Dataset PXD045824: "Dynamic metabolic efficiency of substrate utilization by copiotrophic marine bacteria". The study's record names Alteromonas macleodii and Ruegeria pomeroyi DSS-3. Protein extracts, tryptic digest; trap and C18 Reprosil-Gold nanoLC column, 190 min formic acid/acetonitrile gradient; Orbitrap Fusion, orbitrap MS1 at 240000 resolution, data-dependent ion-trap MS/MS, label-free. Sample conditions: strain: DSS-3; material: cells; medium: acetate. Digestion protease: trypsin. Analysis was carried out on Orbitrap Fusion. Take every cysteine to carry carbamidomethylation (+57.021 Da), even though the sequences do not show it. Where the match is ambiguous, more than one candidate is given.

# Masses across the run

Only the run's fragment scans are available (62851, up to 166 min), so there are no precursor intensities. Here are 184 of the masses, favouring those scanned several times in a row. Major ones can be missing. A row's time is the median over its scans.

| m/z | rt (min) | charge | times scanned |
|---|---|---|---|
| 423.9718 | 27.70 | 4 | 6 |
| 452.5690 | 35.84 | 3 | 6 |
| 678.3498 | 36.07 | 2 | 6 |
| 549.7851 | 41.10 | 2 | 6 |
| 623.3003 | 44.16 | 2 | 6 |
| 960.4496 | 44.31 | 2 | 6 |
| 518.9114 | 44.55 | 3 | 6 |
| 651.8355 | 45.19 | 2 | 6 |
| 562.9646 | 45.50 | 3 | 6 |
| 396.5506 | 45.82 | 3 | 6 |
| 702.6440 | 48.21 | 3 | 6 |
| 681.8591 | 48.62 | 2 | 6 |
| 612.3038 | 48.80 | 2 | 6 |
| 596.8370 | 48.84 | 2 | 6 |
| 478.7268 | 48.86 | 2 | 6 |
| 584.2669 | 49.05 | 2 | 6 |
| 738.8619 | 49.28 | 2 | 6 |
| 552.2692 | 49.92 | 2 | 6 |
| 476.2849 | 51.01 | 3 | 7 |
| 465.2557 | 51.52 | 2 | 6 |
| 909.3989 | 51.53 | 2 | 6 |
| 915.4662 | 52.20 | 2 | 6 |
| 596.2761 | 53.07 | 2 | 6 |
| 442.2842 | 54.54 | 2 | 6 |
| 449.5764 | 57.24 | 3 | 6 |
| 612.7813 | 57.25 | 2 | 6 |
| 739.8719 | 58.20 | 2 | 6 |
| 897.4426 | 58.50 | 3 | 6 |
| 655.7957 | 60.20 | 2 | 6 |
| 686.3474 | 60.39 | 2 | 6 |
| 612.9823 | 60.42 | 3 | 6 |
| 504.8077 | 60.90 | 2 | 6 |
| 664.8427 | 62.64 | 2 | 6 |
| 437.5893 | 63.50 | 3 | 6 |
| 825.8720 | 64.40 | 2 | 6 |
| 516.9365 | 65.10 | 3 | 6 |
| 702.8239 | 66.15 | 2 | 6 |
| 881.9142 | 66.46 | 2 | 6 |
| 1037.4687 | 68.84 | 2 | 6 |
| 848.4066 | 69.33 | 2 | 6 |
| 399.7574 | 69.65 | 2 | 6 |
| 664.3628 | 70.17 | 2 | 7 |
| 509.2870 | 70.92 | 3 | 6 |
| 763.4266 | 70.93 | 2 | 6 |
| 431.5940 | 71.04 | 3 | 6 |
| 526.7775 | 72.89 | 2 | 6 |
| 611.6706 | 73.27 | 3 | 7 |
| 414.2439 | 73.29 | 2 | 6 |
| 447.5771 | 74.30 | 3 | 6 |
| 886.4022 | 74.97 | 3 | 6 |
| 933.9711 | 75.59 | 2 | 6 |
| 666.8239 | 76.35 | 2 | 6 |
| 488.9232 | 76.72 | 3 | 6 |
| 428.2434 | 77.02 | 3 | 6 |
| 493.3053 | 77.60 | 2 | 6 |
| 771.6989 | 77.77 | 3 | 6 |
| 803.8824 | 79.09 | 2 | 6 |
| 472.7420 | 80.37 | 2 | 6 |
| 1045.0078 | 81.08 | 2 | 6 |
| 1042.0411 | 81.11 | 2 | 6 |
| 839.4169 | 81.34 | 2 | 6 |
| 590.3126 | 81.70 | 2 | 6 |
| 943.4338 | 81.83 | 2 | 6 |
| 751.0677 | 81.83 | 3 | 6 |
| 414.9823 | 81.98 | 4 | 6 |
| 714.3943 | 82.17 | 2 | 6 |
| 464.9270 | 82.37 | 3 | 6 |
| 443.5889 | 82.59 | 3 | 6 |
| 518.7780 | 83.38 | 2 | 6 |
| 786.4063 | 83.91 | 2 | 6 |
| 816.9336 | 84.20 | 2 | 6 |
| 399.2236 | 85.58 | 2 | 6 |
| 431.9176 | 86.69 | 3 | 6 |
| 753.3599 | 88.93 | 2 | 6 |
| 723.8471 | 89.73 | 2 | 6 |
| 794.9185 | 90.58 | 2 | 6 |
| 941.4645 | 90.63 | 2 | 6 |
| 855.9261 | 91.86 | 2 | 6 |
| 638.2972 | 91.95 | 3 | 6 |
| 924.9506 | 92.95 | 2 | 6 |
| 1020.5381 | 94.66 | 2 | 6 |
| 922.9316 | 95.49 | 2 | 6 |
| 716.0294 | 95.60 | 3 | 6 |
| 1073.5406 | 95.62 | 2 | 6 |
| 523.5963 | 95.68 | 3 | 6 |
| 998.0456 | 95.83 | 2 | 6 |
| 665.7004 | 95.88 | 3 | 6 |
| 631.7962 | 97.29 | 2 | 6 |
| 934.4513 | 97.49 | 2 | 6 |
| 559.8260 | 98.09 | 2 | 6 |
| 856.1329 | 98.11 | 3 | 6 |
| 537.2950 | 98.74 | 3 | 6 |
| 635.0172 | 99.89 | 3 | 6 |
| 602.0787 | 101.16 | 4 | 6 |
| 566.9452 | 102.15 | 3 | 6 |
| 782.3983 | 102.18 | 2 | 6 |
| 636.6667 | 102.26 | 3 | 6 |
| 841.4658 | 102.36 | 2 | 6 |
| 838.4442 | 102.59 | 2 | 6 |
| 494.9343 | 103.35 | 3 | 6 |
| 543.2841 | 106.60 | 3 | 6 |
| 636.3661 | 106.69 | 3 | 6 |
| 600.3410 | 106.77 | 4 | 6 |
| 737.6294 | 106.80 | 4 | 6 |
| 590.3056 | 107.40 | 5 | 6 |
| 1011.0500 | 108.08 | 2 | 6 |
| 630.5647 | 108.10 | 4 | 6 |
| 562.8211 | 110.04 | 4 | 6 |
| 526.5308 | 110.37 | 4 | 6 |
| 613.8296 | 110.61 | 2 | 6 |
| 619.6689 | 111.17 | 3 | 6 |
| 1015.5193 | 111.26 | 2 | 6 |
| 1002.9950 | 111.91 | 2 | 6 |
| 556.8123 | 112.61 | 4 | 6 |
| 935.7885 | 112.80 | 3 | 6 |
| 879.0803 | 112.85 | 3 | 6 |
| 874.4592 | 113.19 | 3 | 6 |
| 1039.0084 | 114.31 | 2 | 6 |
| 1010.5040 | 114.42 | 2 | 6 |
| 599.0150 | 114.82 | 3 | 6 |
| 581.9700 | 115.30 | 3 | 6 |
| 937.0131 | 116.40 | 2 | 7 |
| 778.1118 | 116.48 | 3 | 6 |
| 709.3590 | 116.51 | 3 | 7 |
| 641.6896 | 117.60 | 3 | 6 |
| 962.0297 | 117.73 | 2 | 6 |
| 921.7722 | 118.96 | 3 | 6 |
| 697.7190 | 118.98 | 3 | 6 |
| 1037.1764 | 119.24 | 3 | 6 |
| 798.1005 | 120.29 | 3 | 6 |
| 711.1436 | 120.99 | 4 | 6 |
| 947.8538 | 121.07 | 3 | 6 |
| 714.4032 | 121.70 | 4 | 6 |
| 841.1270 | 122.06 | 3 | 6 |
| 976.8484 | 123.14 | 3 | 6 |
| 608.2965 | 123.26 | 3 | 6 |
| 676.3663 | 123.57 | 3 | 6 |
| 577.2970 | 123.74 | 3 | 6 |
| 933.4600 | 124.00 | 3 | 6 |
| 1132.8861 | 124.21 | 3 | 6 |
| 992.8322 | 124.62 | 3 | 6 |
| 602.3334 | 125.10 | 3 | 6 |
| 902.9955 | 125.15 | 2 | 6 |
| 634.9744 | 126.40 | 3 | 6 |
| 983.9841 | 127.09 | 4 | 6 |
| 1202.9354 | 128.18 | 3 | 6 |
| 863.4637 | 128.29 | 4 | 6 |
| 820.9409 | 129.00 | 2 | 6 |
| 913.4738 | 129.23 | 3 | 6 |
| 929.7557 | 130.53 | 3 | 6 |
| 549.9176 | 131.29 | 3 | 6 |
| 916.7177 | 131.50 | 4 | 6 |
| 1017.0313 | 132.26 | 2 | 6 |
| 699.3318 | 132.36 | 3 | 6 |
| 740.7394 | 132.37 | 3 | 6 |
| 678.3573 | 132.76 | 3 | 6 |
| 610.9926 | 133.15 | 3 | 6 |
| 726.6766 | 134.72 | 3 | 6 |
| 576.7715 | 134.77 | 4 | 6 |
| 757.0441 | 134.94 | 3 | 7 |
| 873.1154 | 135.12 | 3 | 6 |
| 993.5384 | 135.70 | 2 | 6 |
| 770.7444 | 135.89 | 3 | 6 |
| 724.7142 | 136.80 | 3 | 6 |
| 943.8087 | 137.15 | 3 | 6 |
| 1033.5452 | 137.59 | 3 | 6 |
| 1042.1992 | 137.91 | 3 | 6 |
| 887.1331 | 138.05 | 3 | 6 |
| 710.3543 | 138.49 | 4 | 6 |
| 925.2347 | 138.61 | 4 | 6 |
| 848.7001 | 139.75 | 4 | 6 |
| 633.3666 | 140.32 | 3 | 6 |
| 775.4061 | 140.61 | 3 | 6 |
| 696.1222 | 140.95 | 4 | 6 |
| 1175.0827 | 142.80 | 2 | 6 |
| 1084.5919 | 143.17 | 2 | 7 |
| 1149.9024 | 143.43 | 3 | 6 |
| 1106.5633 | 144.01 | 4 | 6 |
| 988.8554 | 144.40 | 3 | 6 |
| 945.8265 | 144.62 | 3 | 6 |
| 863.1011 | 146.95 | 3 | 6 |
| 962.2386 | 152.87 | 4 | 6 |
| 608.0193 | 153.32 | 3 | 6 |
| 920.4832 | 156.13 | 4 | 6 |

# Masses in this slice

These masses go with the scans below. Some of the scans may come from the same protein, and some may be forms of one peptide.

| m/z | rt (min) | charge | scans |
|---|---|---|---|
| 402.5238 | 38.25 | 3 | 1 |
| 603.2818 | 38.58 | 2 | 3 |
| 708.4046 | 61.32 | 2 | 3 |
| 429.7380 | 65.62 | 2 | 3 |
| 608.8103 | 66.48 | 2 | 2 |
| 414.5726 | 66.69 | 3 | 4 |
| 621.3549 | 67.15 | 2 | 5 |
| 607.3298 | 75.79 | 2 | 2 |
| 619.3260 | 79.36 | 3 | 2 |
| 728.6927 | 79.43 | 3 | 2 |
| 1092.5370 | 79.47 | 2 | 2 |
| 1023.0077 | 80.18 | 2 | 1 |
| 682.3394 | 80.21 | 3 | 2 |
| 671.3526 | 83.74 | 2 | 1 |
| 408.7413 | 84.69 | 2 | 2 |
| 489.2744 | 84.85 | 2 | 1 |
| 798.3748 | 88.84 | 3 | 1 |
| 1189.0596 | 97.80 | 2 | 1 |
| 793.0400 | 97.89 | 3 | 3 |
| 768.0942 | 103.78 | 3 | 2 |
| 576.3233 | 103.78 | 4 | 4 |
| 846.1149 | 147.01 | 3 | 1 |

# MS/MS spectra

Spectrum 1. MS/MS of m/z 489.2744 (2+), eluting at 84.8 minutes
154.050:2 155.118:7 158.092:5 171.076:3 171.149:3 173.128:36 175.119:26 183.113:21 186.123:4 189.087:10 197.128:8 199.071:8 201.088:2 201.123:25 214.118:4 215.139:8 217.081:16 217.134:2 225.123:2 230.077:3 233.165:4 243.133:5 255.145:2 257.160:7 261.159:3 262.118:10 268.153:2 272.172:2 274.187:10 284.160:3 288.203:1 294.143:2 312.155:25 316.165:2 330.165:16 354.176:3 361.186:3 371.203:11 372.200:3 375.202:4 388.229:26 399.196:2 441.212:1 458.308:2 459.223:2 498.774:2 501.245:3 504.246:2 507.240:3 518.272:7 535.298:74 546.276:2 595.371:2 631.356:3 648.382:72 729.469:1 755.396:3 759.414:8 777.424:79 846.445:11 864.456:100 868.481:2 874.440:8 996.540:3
Assignment: LSELFNVR
Estimated confidence: high
Identified fragments:
y1-17: 158.092
a2: 173.128
y1: 175.119
b2-18: 183.113
int NV-28: 186.123
int SE-28: 189.087
int SE-18: 199.071
b2: 201.123
int NV: 214.118
int EL-28: 215.139
int SE: 217.081
int EL-18: 225.123
int LF-28: 233.165
int EL: 243.133
y2-17: 257.160
int LF: 261.159
int FN: 262.118
y4^2+: 268.153
y2: 274.187
b3-18: 312.155
b3: 330.165
int FNV: 361.186
y3-17: 371.203
int LFN: 375.202
y3: 388.229
int ELFN: 504.246
y4-17: 518.272
y4: 535.298
y5-17: 631.356
y5: 648.382
y6-18: 759.414
y6: 777.424
y7-18: 846.445
y7: 864.456

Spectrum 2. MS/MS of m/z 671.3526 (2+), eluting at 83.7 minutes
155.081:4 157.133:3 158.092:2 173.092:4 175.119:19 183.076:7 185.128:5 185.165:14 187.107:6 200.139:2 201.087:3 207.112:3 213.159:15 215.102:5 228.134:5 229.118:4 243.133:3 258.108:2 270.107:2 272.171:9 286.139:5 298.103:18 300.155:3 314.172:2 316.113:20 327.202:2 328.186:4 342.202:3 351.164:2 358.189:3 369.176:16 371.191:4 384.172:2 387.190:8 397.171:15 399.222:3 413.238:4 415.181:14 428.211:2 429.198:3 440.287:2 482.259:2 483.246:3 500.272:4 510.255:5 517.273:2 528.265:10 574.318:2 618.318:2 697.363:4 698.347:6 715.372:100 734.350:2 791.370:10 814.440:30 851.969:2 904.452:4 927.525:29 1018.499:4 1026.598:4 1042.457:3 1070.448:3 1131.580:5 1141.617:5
Assignment: EADVLVPTLNDR
Estimated confidence: high
Identified fragments:
y1-17: 158.092
a2: 173.092
y1: 175.119
b2-18: 183.076
int VL-28: 185.165
int DV-28: 187.107
int LN-28: 200.139
b2: 201.087
int VL: 213.159
int DV: 215.102
int LN: 228.134
int ADV: 286.139
b3-18: 298.103
b3: 316.113
int DVL: 328.186
y6^2+: 358.189
b4-18: 397.171
int ADVL: 399.222
b4: 415.181
a5: 500.272
b5-18: 510.255
y4: 517.273
b5: 528.265
y5: 618.318
y6-18: 697.363
y6-17: 698.347
y6: 715.372
y7: 814.440
y8: 927.525
y9: 1026.598
y10: 1141.617

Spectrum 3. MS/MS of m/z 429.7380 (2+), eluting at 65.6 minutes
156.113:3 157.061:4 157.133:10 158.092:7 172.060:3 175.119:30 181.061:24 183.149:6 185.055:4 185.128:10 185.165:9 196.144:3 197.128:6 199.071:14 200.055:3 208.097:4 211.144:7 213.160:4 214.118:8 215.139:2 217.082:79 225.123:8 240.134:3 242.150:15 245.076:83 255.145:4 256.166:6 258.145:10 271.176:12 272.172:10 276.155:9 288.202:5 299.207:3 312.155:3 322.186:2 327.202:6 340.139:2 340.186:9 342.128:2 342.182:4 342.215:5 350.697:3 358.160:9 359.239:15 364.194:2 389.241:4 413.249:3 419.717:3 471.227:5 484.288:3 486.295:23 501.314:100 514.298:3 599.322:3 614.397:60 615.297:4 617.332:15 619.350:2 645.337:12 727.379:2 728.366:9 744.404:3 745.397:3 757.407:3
Assignment: DELAAALR
Estimated confidence: high
Identified fragments:
int LA-28: 157.133
y1-17: 158.092
y1: 175.119
int LA: 185.128
int AAA: 214.118
a2: 217.082
b2: 245.076
int LAA: 256.166
y2-17: 271.176
y2: 288.202
int LAAA: 327.202
y3-17: 342.215
b3: 358.160
y3: 359.239
y4-17: 413.249
y5-17: 484.288
y5: 501.314
y6: 614.397

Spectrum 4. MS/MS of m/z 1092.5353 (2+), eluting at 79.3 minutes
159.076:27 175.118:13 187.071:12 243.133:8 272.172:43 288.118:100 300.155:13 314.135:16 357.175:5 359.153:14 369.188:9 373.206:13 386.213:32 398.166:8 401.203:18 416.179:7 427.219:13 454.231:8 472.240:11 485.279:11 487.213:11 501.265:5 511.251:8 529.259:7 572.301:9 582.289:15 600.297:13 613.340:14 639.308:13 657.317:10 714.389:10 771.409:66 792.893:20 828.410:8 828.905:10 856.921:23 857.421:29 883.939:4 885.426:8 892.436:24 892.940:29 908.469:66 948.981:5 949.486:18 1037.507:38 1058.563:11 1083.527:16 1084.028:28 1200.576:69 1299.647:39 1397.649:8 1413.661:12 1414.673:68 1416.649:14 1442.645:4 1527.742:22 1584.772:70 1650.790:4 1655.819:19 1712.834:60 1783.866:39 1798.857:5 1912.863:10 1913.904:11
Assignment: TGEIAGAGLDVYEHGTQVNPR
Estimated confidence: high
Identified fragments:
b2: 159.076
y1: 175.118
int GE: 187.071
int EI: 243.133
y2: 272.172
b3: 288.118
int GEI: 300.155
int AGLD: 357.175
y3-17: 369.188
a4: 373.206
y3: 386.213
b4: 401.203
b5-18: 454.231
b5: 472.240
y4: 485.279
a6: 501.265
b6-18: 511.251
b6: 529.259
a7: 572.301
b7-18: 582.289
b7: 600.297
y5: 613.340
b8-18: 639.308
b8: 657.317
y6: 714.389
y7: 771.409
y14^2+: 792.893
y15^2+: 828.410
y15^2+ iso1: 828.905
y16^2+: 856.921
y16^2+ iso1: 857.421
b10: 885.426
y17^2+: 892.436
y17^2+ iso1: 892.940
y8: 908.469
y18^2+: 948.981
y9: 1037.507
precursor-18^2+: 1083.527
precursor-17^2+: 1084.028
y10: 1200.576
y11: 1299.647
y12-17: 1397.649
b14: 1413.661
y12: 1414.673
y13: 1527.742
y14: 1584.772
y15: 1655.819
y16: 1712.834
y17: 1783.866
b18: 1798.857

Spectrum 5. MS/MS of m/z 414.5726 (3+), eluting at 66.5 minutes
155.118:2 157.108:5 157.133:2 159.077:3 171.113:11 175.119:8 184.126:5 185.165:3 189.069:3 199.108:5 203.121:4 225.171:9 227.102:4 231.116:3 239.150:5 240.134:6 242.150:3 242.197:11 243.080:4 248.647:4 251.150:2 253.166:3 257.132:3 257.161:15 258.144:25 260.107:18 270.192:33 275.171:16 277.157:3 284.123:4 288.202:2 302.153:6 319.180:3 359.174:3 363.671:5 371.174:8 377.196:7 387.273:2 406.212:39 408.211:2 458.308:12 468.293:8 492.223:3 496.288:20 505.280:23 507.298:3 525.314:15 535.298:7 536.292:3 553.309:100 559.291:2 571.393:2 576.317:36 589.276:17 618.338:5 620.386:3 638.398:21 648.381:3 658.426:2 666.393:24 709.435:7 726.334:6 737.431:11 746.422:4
Assignment: RIPEGLAVMQK
Estimated confidence: high
Identified fragments:
int GL: 171.113
b3-18^2+: 175.119
b3^2+: 184.126
int PE-28: 199.108
int VM-28: 203.121
int PE: 227.102
int VM: 231.116
b4-17^2+: 240.134
int GLA: 242.150
a2: 242.197
b4^2+: 248.647
b2-17: 253.166
y2-18: 257.161
y2-17: 258.144
int MQ: 260.107
b2: 270.192
y2: 275.171
b5^2+: 277.157
int PEG: 284.123
int AVM: 302.153
int VMQ: 359.174
y3: 406.212
a4: 468.293
b4: 496.288
y4: 505.280
a5: 525.314
b5-18: 535.298
b5: 553.309
y5-17: 559.291
y5: 576.317
a6: 638.398
b6-18: 648.381
b6: 666.393
a7: 709.435
b7: 737.431
y7: 746.422

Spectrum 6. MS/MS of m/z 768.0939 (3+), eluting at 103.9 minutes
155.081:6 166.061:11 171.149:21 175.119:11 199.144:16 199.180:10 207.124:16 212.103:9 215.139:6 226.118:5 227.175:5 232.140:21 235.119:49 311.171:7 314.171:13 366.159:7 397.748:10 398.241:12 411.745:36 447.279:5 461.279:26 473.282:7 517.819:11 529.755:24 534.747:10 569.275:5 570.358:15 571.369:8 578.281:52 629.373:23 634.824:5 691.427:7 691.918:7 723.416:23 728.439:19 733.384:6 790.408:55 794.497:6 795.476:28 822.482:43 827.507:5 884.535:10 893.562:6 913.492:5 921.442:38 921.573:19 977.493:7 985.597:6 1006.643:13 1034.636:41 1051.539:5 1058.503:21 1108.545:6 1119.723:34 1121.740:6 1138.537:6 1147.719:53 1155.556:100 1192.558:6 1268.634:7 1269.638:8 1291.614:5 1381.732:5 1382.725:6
Assignment: LRELPNVVLLPHMGSATLEGR
Estimated confidence: high
Identified fragments:
int VV-28: 171.149
y1: 175.119
int VV: 199.144
int LL-28: 199.180
int PH-28: 207.124
int PN: 212.103
int TL: 215.139
int LL: 227.175
y2: 232.140
int PH: 235.119
int PNV: 311.171
int PHM: 366.159
b7^2+: 411.745
b8^2+: 461.279
b9^2+: 517.819
y10^2+: 529.755
y11-18^2+: 569.275
y11^2+: 578.281
y12^2+: 634.824
b6: 723.416
y7: 733.384
y8: 790.408
b7: 822.482
y9: 921.442
a9: 1006.643
b9: 1034.636
y10: 1058.503
a10: 1119.723
y11-17: 1138.537
b10: 1147.719
y11: 1155.556
y12: 1268.634
y12 iso1: 1269.638
y13: 1381.732
y13 iso1: 1382.725

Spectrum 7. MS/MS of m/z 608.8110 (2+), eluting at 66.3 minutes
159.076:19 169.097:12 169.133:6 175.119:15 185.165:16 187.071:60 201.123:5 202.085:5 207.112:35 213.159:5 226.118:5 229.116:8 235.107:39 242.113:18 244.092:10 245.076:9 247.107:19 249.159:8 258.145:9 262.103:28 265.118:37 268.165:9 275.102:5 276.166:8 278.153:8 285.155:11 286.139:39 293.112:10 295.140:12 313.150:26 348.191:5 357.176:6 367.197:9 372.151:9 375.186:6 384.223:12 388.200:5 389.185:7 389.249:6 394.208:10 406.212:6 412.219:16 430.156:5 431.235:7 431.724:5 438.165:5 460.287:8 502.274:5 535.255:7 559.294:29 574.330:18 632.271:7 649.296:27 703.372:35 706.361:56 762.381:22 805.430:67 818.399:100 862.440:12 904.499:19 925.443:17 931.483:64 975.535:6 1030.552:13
Assignment: GEVIDENALTR
Estimated confidence: high
Identified fragments:
a2: 159.076
y1: 175.119
b2: 187.071
a3: 258.145
y2: 276.166
b3: 286.139
y3: 389.249
int DENA: 430.156
y4: 460.287
y5: 574.330
y6: 703.372
y7: 818.399
y8: 931.483
y9: 1030.552
Probable co-eluting peptide: SGPAVVFGAGGAAR, 2+, precursor 608.82. Ions: b3 242.113, b4 313.150, b5 412.219, y5 431.235, y6 502.274, y7 559.294, y8 706.361, y9 805.430, y10 904.499, y11 975.535

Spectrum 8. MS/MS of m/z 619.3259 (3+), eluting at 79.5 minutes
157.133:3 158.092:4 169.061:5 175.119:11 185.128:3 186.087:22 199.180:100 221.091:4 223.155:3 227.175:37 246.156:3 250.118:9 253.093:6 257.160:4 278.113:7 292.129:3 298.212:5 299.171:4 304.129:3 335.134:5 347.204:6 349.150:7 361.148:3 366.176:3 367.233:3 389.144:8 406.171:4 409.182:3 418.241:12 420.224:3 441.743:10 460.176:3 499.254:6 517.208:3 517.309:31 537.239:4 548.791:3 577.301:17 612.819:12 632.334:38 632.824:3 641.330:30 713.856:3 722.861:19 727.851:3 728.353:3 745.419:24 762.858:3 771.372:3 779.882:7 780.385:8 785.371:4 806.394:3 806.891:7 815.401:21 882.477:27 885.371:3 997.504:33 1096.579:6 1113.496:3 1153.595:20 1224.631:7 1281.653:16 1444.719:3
Assignment: LIANYGAGVDHIDVATAR
Estimated confidence: high
Identified fragments:
int IA-28: 157.133
y1-17: 158.092
y1: 175.119
int IA: 185.128
int AN: 186.087
a2: 199.180
int YG: 221.091
b2: 227.175
y2: 246.156
int NY-28: 250.118
int DH: 253.093
int NY: 278.113
int YGA: 292.129
b3: 298.212
int IAN: 299.171
int NYG: 335.134
y3: 347.204
int ANY: 349.150
int DHI: 366.176
int ANYG: 406.171
int GVDH: 409.182
y4: 418.241
y8^2+: 441.743
y9^2+: 499.254
y5: 517.309
y10^2+: 548.791
y11^2+: 577.301
b12^2+: 612.819
b6: 632.334
y13^2+: 641.330
y14-18^2+: 713.856
y14^2+: 722.861
y7: 745.419
y15-17^2+: 771.372
y15^2+: 779.882
y15^2+ iso1: 780.385
y16-18^2+: 806.394
y16-17^2+: 806.891
y16^2+: 815.401
y8: 882.477
y9: 997.504
y10: 1096.579
y11: 1153.595
b12: 1224.631
y13: 1281.653
y14: 1444.719

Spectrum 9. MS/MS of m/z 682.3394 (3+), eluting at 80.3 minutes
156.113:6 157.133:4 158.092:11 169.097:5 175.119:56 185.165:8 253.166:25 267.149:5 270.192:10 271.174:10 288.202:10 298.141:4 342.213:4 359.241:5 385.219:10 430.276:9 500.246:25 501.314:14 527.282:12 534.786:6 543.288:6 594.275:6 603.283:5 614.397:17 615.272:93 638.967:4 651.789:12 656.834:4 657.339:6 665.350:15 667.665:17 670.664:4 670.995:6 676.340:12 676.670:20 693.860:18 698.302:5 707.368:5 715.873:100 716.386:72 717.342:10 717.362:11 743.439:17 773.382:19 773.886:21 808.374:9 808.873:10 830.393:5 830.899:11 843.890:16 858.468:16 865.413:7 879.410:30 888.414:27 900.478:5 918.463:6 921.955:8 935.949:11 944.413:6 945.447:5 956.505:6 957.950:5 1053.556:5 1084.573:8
Relative to scan 3, this peptide measures about 1186.53 Da heavier. The peaks in common include scan 3's y1, y2, y3, y5 and y6.
Assignment: LRDDDTPMSRDELAAALR
Estimated confidence: high
Identified fragments:
y1-17: 158.092
y1: 175.119
b2-17: 253.166
b2: 270.192
y2-17: 271.174
y2: 288.202
y3-17: 342.213
y3: 359.241
b3: 385.219
y4: 430.276
b4: 500.246
y5: 501.314
b10^2+: 594.275
y6: 614.397
b5: 615.272
b11^2+: 651.789
y12-17^2+: 656.834
y12-17^2+ iso1: 657.339
y12^2+: 665.350
precursor-18^3+: 676.340
precursor-17^3+: 676.670
y13^2+: 715.873
y7: 743.439
y14^2+: 773.382
y14^2+ iso1: 773.886
b14^2+: 808.374
b14^2+ iso1: 808.873
y15^2+: 830.899
b15^2+: 843.890
y8: 858.468
b16^2+: 879.410
y16^2+: 888.414
b17^2+: 935.949
b8: 944.413
y17-17^2+: 957.950
y10-17: 1084.573

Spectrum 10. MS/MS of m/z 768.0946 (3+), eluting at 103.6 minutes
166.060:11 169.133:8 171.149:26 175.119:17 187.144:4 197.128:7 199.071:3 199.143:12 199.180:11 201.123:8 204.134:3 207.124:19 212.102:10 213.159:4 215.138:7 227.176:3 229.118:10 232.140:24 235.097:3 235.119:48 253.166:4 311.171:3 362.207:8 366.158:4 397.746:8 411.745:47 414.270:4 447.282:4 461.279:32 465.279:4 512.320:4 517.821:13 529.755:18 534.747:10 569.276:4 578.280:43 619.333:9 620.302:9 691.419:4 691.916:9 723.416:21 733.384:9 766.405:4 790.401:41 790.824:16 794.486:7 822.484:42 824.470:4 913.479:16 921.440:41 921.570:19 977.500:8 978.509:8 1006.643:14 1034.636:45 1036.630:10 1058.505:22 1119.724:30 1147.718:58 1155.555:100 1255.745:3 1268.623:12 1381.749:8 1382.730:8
Same precursor as scan 6 and at about the same time. Recurring here: scan 6's y7, y8, y9, y10, y10^2+, y11, y11^2+ and y12.
Assignment: LRELPNVVLLPHMGSATLEGR
Estimated confidence: high
Identified fragments:
int VV-28: 171.149
y1: 175.119
int TL-28: 187.144
int TL-18: 197.128
int VV: 199.143
int LL-28: 199.180
int PH-28: 207.124
int PN: 212.102
int VL: 213.159
int TL: 215.138
int LL: 227.176
y2: 232.140
int PH: 235.119
b2-17: 253.166
int PNV: 311.171
b6^2+: 362.207
int PHM: 366.158
b7^2+: 411.745
b8^2+: 461.279
b4: 512.320
b9^2+: 517.821
y10^2+: 529.755
y11-18^2+: 569.276
y11^2+: 578.280
b12^2+: 691.419
b6: 723.416
y7: 733.384
y8: 790.401
a7: 794.486
b7: 822.484
y9: 921.440
a9: 1006.643
b9: 1034.636
y10: 1058.505
a10: 1119.724
b10: 1147.718
y11: 1155.555
y12: 1268.623

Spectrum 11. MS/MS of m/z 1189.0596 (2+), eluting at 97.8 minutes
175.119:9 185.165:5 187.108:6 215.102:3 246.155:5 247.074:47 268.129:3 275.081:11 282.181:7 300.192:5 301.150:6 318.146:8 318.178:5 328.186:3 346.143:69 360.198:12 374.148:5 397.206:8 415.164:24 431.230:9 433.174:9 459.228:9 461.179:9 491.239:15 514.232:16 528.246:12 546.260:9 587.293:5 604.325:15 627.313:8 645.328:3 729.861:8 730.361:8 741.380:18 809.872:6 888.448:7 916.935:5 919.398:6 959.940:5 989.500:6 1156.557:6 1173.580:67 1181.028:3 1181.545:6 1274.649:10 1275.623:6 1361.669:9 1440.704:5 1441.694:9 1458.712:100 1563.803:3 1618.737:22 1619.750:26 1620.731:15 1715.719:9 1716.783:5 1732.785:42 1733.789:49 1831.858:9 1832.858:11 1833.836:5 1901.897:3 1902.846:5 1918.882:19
Assignment: MDVISVNCPSTPSTFHLMNAR
Estimated confidence: high
Identified fragments:
y1: 175.119
int SV: 187.108
int DV: 215.102
y2: 246.155
b2: 247.074
int NC: 275.081
int VIS-18: 282.181
int VIS: 300.192
int SVN: 301.150
a3: 318.146
int DVI: 328.186
b3: 346.143
y3: 360.198
int VNC: 374.148
a4: 431.230
b4: 459.228
int SVNC: 461.179
y4: 491.239
b5-18: 528.246
b5: 546.260
y10^2+: 587.293
y5: 604.325
b6-18: 627.313
b6: 645.328
y13^2+: 729.861
y13^2+ iso1: 730.361
y6: 741.380
y14^2+: 809.872
y7: 888.448
b8: 919.398
y17^2+: 959.940
y8: 989.500
y10-17: 1156.557
y10: 1173.580
y12: 1361.669
y13-18: 1440.704
y13-17: 1441.694
y13: 1458.712
y14: 1618.737
y14 iso1: 1619.750
y15: 1732.785
y15 iso1: 1733.789
y16: 1831.858
y16 iso1: 1832.858
y17: 1918.882

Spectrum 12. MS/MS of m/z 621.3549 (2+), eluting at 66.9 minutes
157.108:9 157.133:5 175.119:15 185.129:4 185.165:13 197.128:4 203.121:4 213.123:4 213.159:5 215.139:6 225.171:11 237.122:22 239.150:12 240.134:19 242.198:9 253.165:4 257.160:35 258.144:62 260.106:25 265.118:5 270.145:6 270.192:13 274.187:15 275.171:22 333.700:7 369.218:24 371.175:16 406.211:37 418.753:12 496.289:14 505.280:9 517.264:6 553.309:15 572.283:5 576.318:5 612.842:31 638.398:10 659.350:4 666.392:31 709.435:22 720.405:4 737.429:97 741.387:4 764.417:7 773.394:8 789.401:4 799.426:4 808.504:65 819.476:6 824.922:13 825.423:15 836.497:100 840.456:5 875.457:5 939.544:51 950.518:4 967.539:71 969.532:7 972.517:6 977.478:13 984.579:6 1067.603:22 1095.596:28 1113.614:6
The same neutral mass as scan 5, in a different charge state and at about the same time. Recurring here: that scan's b4, b5, b6, b7, y2, y3, y4 and y5.
Assignment: RIPEGLAVMQK
Estimated confidence: high
Identified fragments:
int LA-28: 157.133
int LA: 185.129
a2: 242.198
b2-17: 253.165
y2-18: 257.160
y2-17: 258.144
int MQ: 260.106
b2: 270.192
y2: 275.171
b6^2+: 333.700
b7^2+: 369.218
y3: 406.211
b8^2+: 418.753
b4: 496.289
y4: 505.280
b5: 553.309
y5: 576.318
precursor-17^2+: 612.842
a6: 638.398
b6: 666.392
a7: 709.435
b7-17: 720.405
b7: 737.429
a8: 808.504
b8-17: 819.476
b8: 836.497
y8: 875.457
a9: 939.544
b9-17: 950.518
b9: 967.539
y9: 972.517
a10: 1067.603
b10: 1095.596

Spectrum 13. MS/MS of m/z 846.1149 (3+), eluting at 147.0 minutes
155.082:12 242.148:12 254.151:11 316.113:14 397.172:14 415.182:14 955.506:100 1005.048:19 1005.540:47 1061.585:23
Relative to scan 2, this peptide measures about 1194.63 Da heavier. Shared peaks include that scan's b3 and b4. Shifted by that mass, divided by the ion's charge: that scan's y6^2+ to 955.506 (y18^2+ here).
Assignment: EADVLVPTLNDRIDAGLLAQAGER
Estimated confidence: low
Identified fragments:
int AGL: 242.148
b3: 316.113
b4-18: 397.172
b4: 415.182
y18^2+: 955.506
y19^2+: 1005.048
y20^2+: 1061.585

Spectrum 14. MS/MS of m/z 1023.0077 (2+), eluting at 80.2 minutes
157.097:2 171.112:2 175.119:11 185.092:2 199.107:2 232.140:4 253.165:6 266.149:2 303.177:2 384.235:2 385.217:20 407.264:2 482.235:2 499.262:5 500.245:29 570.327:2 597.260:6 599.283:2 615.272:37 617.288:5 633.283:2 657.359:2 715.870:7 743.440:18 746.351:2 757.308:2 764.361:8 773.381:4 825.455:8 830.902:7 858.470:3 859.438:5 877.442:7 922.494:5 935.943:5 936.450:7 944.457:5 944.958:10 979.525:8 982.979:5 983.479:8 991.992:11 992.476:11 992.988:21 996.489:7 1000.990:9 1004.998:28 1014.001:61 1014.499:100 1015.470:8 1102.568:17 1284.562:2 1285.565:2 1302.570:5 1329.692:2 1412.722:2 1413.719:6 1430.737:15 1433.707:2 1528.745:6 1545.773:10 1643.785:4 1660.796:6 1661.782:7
The same neutral mass as scan 9, in a different charge state and at about the same time. Shared peaks include that scan's b5, b17^2+, y1, y7, y8, y13^2+, y14^2+ and y15^2+.
Assignment: LRDDDTPMSRDELAAALR
Estimated confidence: fairly high
Identified fragments:
int TP-28: 171.112
y1: 175.119
int TP: 199.107
b2-17: 253.165
b3: 385.217
b4-18: 482.235
b4: 500.245
b5-18: 597.260
b5: 615.272
y13^2+: 715.870
y7: 743.440
y14^2+: 773.381
y15^2+: 830.902
y8: 858.470
b17^2+: 935.943
b17^2+ iso1: 936.450
precursor-18^2+: 1014.001
precursor-17^2+: 1014.499
b11-18: 1284.562
b11-17: 1285.565
b11: 1302.570
y12: 1329.692
y13-18: 1412.722
y13-17: 1413.719
y13: 1430.737
y14-17: 1528.745
y14: 1545.773
y15-17: 1643.785
y15: 1660.796

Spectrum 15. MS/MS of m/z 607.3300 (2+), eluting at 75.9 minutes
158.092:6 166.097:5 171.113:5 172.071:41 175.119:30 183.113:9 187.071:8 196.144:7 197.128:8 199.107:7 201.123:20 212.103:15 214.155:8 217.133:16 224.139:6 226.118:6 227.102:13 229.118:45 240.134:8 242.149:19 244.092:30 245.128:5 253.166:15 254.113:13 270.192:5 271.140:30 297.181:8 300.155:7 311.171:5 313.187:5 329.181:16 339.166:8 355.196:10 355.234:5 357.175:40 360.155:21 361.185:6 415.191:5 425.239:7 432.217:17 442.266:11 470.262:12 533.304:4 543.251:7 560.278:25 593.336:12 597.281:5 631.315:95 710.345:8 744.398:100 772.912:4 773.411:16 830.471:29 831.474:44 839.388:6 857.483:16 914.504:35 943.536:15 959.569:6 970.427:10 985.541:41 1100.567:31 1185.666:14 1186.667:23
Assignment: IDAGLLAQAGER
Estimated confidence: high
Identified fragments:
y1-17: 158.092
int GL: 171.113
y1: 175.119
int DA: 187.071
a2: 201.123
b2: 229.118
int AGL: 242.149
int DAG: 244.092
int AQA: 271.140
b3: 300.155
int LAQ: 313.187
a4: 329.181
b4-18: 339.166
int AGLL: 355.234
b4: 357.175
y3: 361.185
y4-17: 415.191
y4: 432.217
a5: 442.266
b5: 470.262
y5-17: 543.251
y5: 560.278
y6: 631.315
y7: 744.398
y8: 857.483
y9: 914.504
y10: 985.541
y11: 1100.567

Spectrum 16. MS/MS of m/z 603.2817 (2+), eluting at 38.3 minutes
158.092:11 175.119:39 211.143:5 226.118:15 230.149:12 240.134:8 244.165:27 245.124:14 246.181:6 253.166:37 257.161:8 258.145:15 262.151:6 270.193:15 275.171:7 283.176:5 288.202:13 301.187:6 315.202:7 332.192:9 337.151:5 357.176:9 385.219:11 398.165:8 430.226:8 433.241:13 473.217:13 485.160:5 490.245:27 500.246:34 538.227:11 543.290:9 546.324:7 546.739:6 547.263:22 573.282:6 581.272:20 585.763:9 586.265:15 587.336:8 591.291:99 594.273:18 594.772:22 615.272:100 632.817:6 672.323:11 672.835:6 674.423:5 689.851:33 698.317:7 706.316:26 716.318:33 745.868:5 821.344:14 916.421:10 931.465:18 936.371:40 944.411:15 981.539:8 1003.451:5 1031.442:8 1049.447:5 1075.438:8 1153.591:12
Compared with scan 9, the neutral mass is about 839.45 Da lighter. Shared peaks include scan 9's b2, b3, b4, b5, b8 and y1.
Assignment: LRDDDTPMSR
Estimated confidence: high
Identified fragments:
y1-17: 158.092
y1: 175.119
y2-17: 245.124
b2-17: 253.166
y2: 262.151
b2: 270.193
b3: 385.219
y4-17: 473.217
y4: 490.245
b4: 500.246
y9-17^2+: 538.227
y9^2+: 546.739
y5-18: 573.282
y5: 591.291
precursor-18^2+: 594.273
precursor-17^2+: 594.772
b5: 615.272
y6: 706.316
b6: 716.318
y7: 821.344
a8: 916.421
y8: 936.371
b8: 944.411
a9: 1003.451
b9: 1031.442
y9-17: 1075.438

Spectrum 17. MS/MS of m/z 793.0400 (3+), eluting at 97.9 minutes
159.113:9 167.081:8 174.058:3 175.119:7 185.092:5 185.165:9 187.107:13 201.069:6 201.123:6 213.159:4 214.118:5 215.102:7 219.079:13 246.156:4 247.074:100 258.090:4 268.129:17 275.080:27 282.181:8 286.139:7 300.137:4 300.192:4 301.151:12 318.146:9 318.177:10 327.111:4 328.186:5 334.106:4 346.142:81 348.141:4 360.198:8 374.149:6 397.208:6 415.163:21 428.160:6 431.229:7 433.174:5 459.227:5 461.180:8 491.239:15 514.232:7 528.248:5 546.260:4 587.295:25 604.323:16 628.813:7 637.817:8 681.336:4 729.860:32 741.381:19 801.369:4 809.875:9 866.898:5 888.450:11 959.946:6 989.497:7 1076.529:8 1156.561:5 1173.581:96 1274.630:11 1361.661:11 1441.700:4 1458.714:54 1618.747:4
The same neutral mass as scan 11, in a different charge state and at about the same time. Recurring here: scan 11's y10, y10^2+, y12, y13, y13^2+, y14, y14^2+ and y17^2+.
Assignment: MDVISVNCPSTPSTFHLMNAR
Estimated confidence: high
Identified fragments:
int SV-28: 159.113
int PS-18: 167.081
y1: 175.119
int PS: 185.092
int VI-28: 185.165
int SV: 187.107
int IS: 201.123
int VI: 213.159
int VN: 214.118
int DV: 215.102
a2: 219.079
y2: 246.156
b2: 247.074
int CP: 258.090
int PST-18: 268.129
int NC: 275.080
int VIS-18: 282.181
int PST: 286.139
int VIS: 300.192
int SVN: 301.151
a3: 318.146
int DVI: 328.186
b3: 346.142
y3: 360.198
int VNC: 374.149
a4: 431.229
b4: 459.227
int SVNC: 461.180
y4: 491.239
b5-18: 528.248
b5: 546.260
y10^2+: 587.295
y5: 604.323
y11-18^2+: 628.813
y11^2+: 637.817
y12^2+: 681.336
y13^2+: 729.860
y6: 741.381
y14-17^2+: 801.369
y14^2+: 809.875
y15^2+: 866.898
y7: 888.450
y17^2+: 959.946
y8: 989.497
y9: 1076.529
y10-17: 1156.561
y10: 1173.581
y11: 1274.630
y12: 1361.661
y13-17: 1441.700
y13: 1458.714
y14: 1618.747

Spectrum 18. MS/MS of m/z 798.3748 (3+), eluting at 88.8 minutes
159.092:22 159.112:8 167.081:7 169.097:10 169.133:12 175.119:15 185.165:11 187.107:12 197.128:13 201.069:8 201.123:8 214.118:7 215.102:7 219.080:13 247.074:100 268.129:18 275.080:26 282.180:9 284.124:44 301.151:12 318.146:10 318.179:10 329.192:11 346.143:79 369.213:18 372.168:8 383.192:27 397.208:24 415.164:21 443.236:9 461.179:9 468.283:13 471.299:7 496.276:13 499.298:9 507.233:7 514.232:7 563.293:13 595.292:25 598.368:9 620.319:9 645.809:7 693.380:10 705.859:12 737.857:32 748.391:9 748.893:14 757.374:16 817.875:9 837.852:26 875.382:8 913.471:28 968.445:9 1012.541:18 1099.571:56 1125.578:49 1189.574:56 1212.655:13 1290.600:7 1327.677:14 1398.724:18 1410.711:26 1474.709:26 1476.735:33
Compared with scan 11, the neutral mass is about 16.00 Da heavier. The peaks in common include scan 11's b2, b3 and y1. Moved by the same mass, divided by the ion's charge: scan 11's y4 to 507.233, y5 to 620.319, y6 to 757.374, y10 to 1189.574, y10^2+ to 595.292.
Assignment: MDVISVNCPSTPSTFHLM[Oxidation]NAR
Estimated confidence: high
Identified fragments:
y1: 175.119
a2: 219.080
b2: 247.074
int SVN: 301.151
a3: 318.146
b3: 346.143
y4-64: 443.236
int SVNC: 461.179
y4: 507.233
y10-64^2+: 563.293
y10^2+: 595.292
y5: 620.319
y11^2+: 645.809
y6-64: 693.380
y13-64^2+: 705.859
y13^2+: 737.857
y6: 757.374
y14^2+: 817.875
y10-64: 1125.578
y10: 1189.574
y13-64: 1410.711
y13: 1474.709
Probable co-eluting peptide: VPADISVDAEVGIGPR, 2+, precursor 797.92. Ions: b2 197.128, y3 329.192, b4 383.192, b5 496.276, y5 499.298, y6 598.368, y9 913.471, y10 1012.541, y11 1099.571, y12 1212.655, y13 1327.677, y14 1398.724

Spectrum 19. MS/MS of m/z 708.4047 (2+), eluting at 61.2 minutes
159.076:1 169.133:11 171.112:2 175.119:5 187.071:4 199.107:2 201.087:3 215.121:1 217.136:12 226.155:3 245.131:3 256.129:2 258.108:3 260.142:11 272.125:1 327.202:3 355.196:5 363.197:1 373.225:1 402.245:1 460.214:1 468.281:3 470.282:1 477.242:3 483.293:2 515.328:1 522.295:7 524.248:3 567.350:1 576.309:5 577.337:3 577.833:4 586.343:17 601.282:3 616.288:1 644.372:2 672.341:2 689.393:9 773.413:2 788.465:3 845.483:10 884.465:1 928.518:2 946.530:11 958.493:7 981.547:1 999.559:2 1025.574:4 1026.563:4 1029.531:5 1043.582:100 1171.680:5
Assignment: LMKPTGVIVNTSR
Estimated confidence: high
Identified fragments:
int TG: 159.076
int PT-28: 171.112
y1: 175.119
int PT: 199.107
a2: 217.136
int KP: 226.155
b2: 245.131
int PTG: 256.129
int MK: 260.142
int KPT: 327.202
int PTGV: 355.196
y3: 363.197
b3: 373.225
y4-17: 460.214
int PTGVI: 468.281
b4: 470.282
y4: 477.242
y10^2+: 522.295
int PTGVIV: 567.350
y5: 576.309
y11-18^2+: 577.337
b11^2+: 577.833
y11^2+: 586.343
y6: 689.393
y7: 788.465
y8: 845.483
y9-18: 928.518
y9: 946.530
y10-18: 1025.574
y10-17: 1026.563
y10: 1043.582
y11: 1171.680

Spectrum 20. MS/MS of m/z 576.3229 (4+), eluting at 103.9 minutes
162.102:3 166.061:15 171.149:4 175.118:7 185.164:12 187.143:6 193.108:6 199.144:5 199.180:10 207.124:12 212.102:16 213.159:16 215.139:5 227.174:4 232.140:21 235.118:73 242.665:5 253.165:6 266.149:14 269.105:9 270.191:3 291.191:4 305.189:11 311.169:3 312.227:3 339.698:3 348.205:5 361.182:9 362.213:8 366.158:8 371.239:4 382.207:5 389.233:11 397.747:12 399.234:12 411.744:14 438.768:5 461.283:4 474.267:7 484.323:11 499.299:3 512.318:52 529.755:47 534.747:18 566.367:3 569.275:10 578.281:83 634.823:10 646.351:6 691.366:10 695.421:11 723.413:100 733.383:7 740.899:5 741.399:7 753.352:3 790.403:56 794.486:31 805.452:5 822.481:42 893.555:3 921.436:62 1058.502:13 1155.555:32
The same neutral mass as scan 10, at another charge and at about the same time. Shared peaks include that scan's y2, y7, y8, y9, y10, y10^2+, y11 and y11^2+.
Assignment: LRELPNVVLLPHMGSATLEGR
Estimated confidence: high
Identified fragments:
int VV-28: 171.149
y1: 175.118
int VL-28: 185.164
int TL-28: 187.143
int VV: 199.144
int LL-28: 199.180
int PH-28: 207.124
int PN: 212.102
int VL: 213.159
int TL: 215.139
int LL: 227.174
y2: 232.140
int PH: 235.118
b2-17: 253.165
int HM: 269.105
b2: 270.191
b5^2+: 305.189
int PNV: 311.169
int VVL: 312.227
y3: 361.182
b6^2+: 362.213
int PHM: 366.158
a3: 371.239
b3-17: 382.207
b3: 399.234
b7^2+: 411.744
b8^2+: 461.283
y4: 474.267
a4: 484.323
b4: 512.318
y10^2+: 529.755
y11-18^2+: 569.275
y11^2+: 578.281
y12^2+: 634.823
y6: 646.351
y13^2+: 691.366
a6: 695.421
b6: 723.413
y7: 733.383
y14^2+: 740.899
y14^2+ iso1: 741.399
y8: 790.403
a7: 794.486
b7-17: 805.452
b7: 822.481
y9: 921.436
y10: 1058.502
y11: 1155.555

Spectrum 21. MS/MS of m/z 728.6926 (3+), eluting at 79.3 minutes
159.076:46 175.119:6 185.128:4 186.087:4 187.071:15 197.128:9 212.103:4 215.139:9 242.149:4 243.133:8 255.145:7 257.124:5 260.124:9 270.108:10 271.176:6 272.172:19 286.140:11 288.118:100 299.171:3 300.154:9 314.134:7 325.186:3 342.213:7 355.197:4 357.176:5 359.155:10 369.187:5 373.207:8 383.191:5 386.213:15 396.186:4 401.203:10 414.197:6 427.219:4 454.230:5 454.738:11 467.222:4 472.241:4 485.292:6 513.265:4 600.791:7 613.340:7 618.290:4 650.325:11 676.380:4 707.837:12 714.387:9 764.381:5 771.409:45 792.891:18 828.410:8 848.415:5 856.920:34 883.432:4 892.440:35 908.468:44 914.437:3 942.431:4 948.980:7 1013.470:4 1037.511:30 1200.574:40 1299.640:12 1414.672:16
The same neutral mass as scan 4, at another charge and at about the same time. Recurring here: that scan's y10, y11, y12, y14^2+, y15^2+, y16^2+, y17^2+ and y18^2+.
Assignment: TGEIAGAGLDVYEHGTQVNPR
Estimated confidence: high
Identified fragments:
b2: 159.076
y1: 175.119
int IA: 185.128
int GAG: 186.087
int GE: 187.071
int NP: 212.103
int EI-28: 215.139
int IAG: 242.149
int EI: 243.133
y2-17: 255.145
int AGAG: 257.124
a3: 260.124
b3-18: 270.108
y2: 272.172
int GLD: 286.140
b3: 288.118
int GAGL: 299.171
int GEI: 300.154
int AGLD: 357.176
y3-17: 369.187
a4: 373.207
b4-18: 383.191
y3: 386.213
b4: 401.203
b5-18: 454.230
y8^2+: 454.738
b5: 472.241
y10^2+: 600.791
y5: 613.340
y11^2+: 650.325
y12^2+: 707.837
y6: 714.387
y13^2+: 764.381
y7: 771.409
y14^2+: 792.891
y15^2+: 828.410
y16^2+: 856.920
y17-18^2+: 883.432
y17^2+: 892.440
y8: 908.468
y18^2+: 948.980
y9: 1037.511
y10: 1200.574
y11: 1299.640
y12: 1414.672

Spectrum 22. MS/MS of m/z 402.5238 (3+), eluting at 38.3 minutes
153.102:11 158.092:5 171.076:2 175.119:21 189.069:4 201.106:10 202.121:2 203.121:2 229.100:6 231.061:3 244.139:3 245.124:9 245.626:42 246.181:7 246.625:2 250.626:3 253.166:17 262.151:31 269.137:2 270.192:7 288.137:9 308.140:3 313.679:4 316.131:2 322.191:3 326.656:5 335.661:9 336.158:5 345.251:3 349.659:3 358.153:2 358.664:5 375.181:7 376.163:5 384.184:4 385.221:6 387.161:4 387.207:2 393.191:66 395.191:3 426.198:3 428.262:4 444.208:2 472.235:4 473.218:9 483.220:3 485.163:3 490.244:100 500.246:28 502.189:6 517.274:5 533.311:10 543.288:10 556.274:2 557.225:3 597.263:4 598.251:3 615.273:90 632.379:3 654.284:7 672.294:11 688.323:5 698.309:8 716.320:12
Same neutral mass as scan 16, in a different charge state and at about the same time. Shared peaks include scan 16's b2, b3, b4, b5, b6, y1, y2 and y4.
Assignment: LRDDDTPMSR
Estimated confidence: high
Identified fragments:
y1-17: 158.092
y1: 175.119
int PM-28: 201.106
int PM: 229.100
int DD: 231.061
y2-18: 244.139
y2-17: 245.124
y4^2+: 245.626
b4^2+: 250.626
b2-17: 253.166
y2: 262.151
b2: 270.192
b5^2+: 308.140
int PMS: 316.131
b6-18^2+: 349.659
b6^2+: 358.664
y3-18: 375.181
y3-17: 376.163
b3: 385.221
int RDD: 387.161
y3: 393.191
y4-18: 472.235
y4-17: 473.218
b4-17: 483.220
y4: 490.244
b4: 500.246
int RDDD: 502.189
b5-18: 597.263
b5-17: 598.251
b5: 615.273
a6: 688.323
b6-18: 698.309
b6: 716.320

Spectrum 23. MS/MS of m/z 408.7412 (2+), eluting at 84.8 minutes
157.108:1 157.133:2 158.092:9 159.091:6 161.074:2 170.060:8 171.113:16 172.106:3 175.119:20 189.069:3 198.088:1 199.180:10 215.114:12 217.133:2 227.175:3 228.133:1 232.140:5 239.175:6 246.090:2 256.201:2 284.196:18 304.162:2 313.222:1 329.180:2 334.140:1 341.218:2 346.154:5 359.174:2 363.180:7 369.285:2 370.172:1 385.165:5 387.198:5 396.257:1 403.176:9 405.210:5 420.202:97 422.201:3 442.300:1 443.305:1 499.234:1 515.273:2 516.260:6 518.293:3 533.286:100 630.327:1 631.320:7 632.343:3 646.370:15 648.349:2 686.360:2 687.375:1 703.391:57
Assignment: LGILGMGR
Estimated confidence: high
Identified fragments:
y1-18: 157.108
y1-17: 158.092
int GM-28: 161.074
b2: 171.113
y1: 175.119
int GM: 189.069
int IL-28: 199.180
y2-17: 215.114
int IL: 227.175
y2: 232.140
int GMG: 246.090
a3: 256.201
b3: 284.196
int GILG: 341.218
y3-17: 346.154
int LGMG: 359.174
y3: 363.180
y4-17: 403.176
y4: 420.202
y5-17: 516.260
y5: 533.286
y6: 646.370
y7-17: 686.360
y7: 703.391

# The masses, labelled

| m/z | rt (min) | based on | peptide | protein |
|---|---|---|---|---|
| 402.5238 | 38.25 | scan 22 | LRDDDTPMSR | D-isomer specific 2-hydroxyacid dehydrogenase family protein (Q5LVR8) |
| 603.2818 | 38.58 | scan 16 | LRDDDTPMSR | D-isomer specific 2-hydroxyacid dehydrogenase family protein (Q5LVR8) |
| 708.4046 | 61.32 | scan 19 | LMKPTGVIVNTSR | D-isomer specific 2-hydroxyacid dehydrogenase family protein (Q5LVR8) |
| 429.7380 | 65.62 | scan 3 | DELAAALR | D-isomer specific 2-hydroxyacid dehydrogenase family protein (Q5LVR8) |
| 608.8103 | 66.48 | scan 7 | GEVIDENALTR | D-isomer specific 2-hydroxyacid dehydrogenase family protein (Q5LVR8) |
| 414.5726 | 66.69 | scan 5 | RIPEGLAVMQK | D-isomer specific 2-hydroxyacid dehydrogenase family protein (Q5LVR8) |
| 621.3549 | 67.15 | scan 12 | RIPEGLAVMQK | D-isomer specific 2-hydroxyacid dehydrogenase family protein (Q5LVR8) |
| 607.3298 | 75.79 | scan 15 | IDAGLLAQAGER | D-isomer specific 2-hydroxyacid dehydrogenase family protein (Q5LVR8) |
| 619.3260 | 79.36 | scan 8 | LIANYGAGVDHIDVATAR | D-isomer specific 2-hydroxyacid dehydrogenase family protein (Q5LVR8) |
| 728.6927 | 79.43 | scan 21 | TGEIAGAGLDVYEHGTQVNPR | D-isomer specific 2-hydroxyacid dehydrogenase family protein (Q5LVR8) |
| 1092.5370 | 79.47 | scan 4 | TGEIAGAGLDVYEHGTQVNPR | D-isomer specific 2-hydroxyacid dehydrogenase family protein (Q5LVR8) |
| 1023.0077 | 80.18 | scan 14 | LRDDDTPMSRDELAAALR | D-isomer specific 2-hydroxyacid dehydrogenase family protein (Q5LVR8) |
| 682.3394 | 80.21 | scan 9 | LRDDDTPMSRDELAAALR | D-isomer specific 2-hydroxyacid dehydrogenase family protein (Q5LVR8) |
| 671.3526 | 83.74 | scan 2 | EADVLVPTLNDR | D-isomer specific 2-hydroxyacid dehydrogenase family protein (Q5LVR8) |
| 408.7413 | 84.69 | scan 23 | LGILGMGR | D-isomer specific 2-hydroxyacid dehydrogenase family protein (Q5LVR8) |
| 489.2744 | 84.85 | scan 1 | LSELFNVR | D-isomer specific 2-hydroxyacid dehydrogenase family protein (Q5LVR8) |
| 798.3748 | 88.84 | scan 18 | MDVISVNCPSTPSTFHLM[Oxidation]NAR | D-isomer specific 2-hydroxyacid dehydrogenase family protein (Q5LVR8) |
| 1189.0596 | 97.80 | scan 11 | MDVISVNCPSTPSTFHLMNAR | D-isomer specific 2-hydroxyacid dehydrogenase family protein (Q5LVR8) |
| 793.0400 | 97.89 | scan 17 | MDVISVNCPSTPSTFHLMNAR | D-isomer specific 2-hydroxyacid dehydrogenase family protein (Q5LVR8) |
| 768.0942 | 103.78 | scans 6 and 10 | LRELPNVVLLPHMGSATLEGR | D-isomer specific 2-hydroxyacid dehydrogenase family protein (Q5LVR8) |
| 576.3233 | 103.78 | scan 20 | LRELPNVVLLPHMGSATLEGR | D-isomer specific 2-hydroxyacid dehydrogenase family protein (Q5LVR8) |
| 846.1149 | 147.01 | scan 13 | EADVLVPTLNDRIDAGLLAQAGER (uncertain) | D-isomer specific 2-hydroxyacid dehydrogenase family protein (Q5LVR8), if the peptide is right |

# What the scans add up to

- Scans 1, 2, 3, 4, 5, 6, 7, 8, 9, 10, 11, 12, 14, 15, 16, 17, 18, 19, 20, 21, 22 and 23: 14 peptides of D-isomer specific 2-hydroxyacid dehydrogenase family protein (SPO0632, Q5LVR8). These scans cover residues 22-71, 74-91, 122-132, 153-160, 207-227, 231-254 and 258-299 of its 328 residues. Scan 13 may belong here too.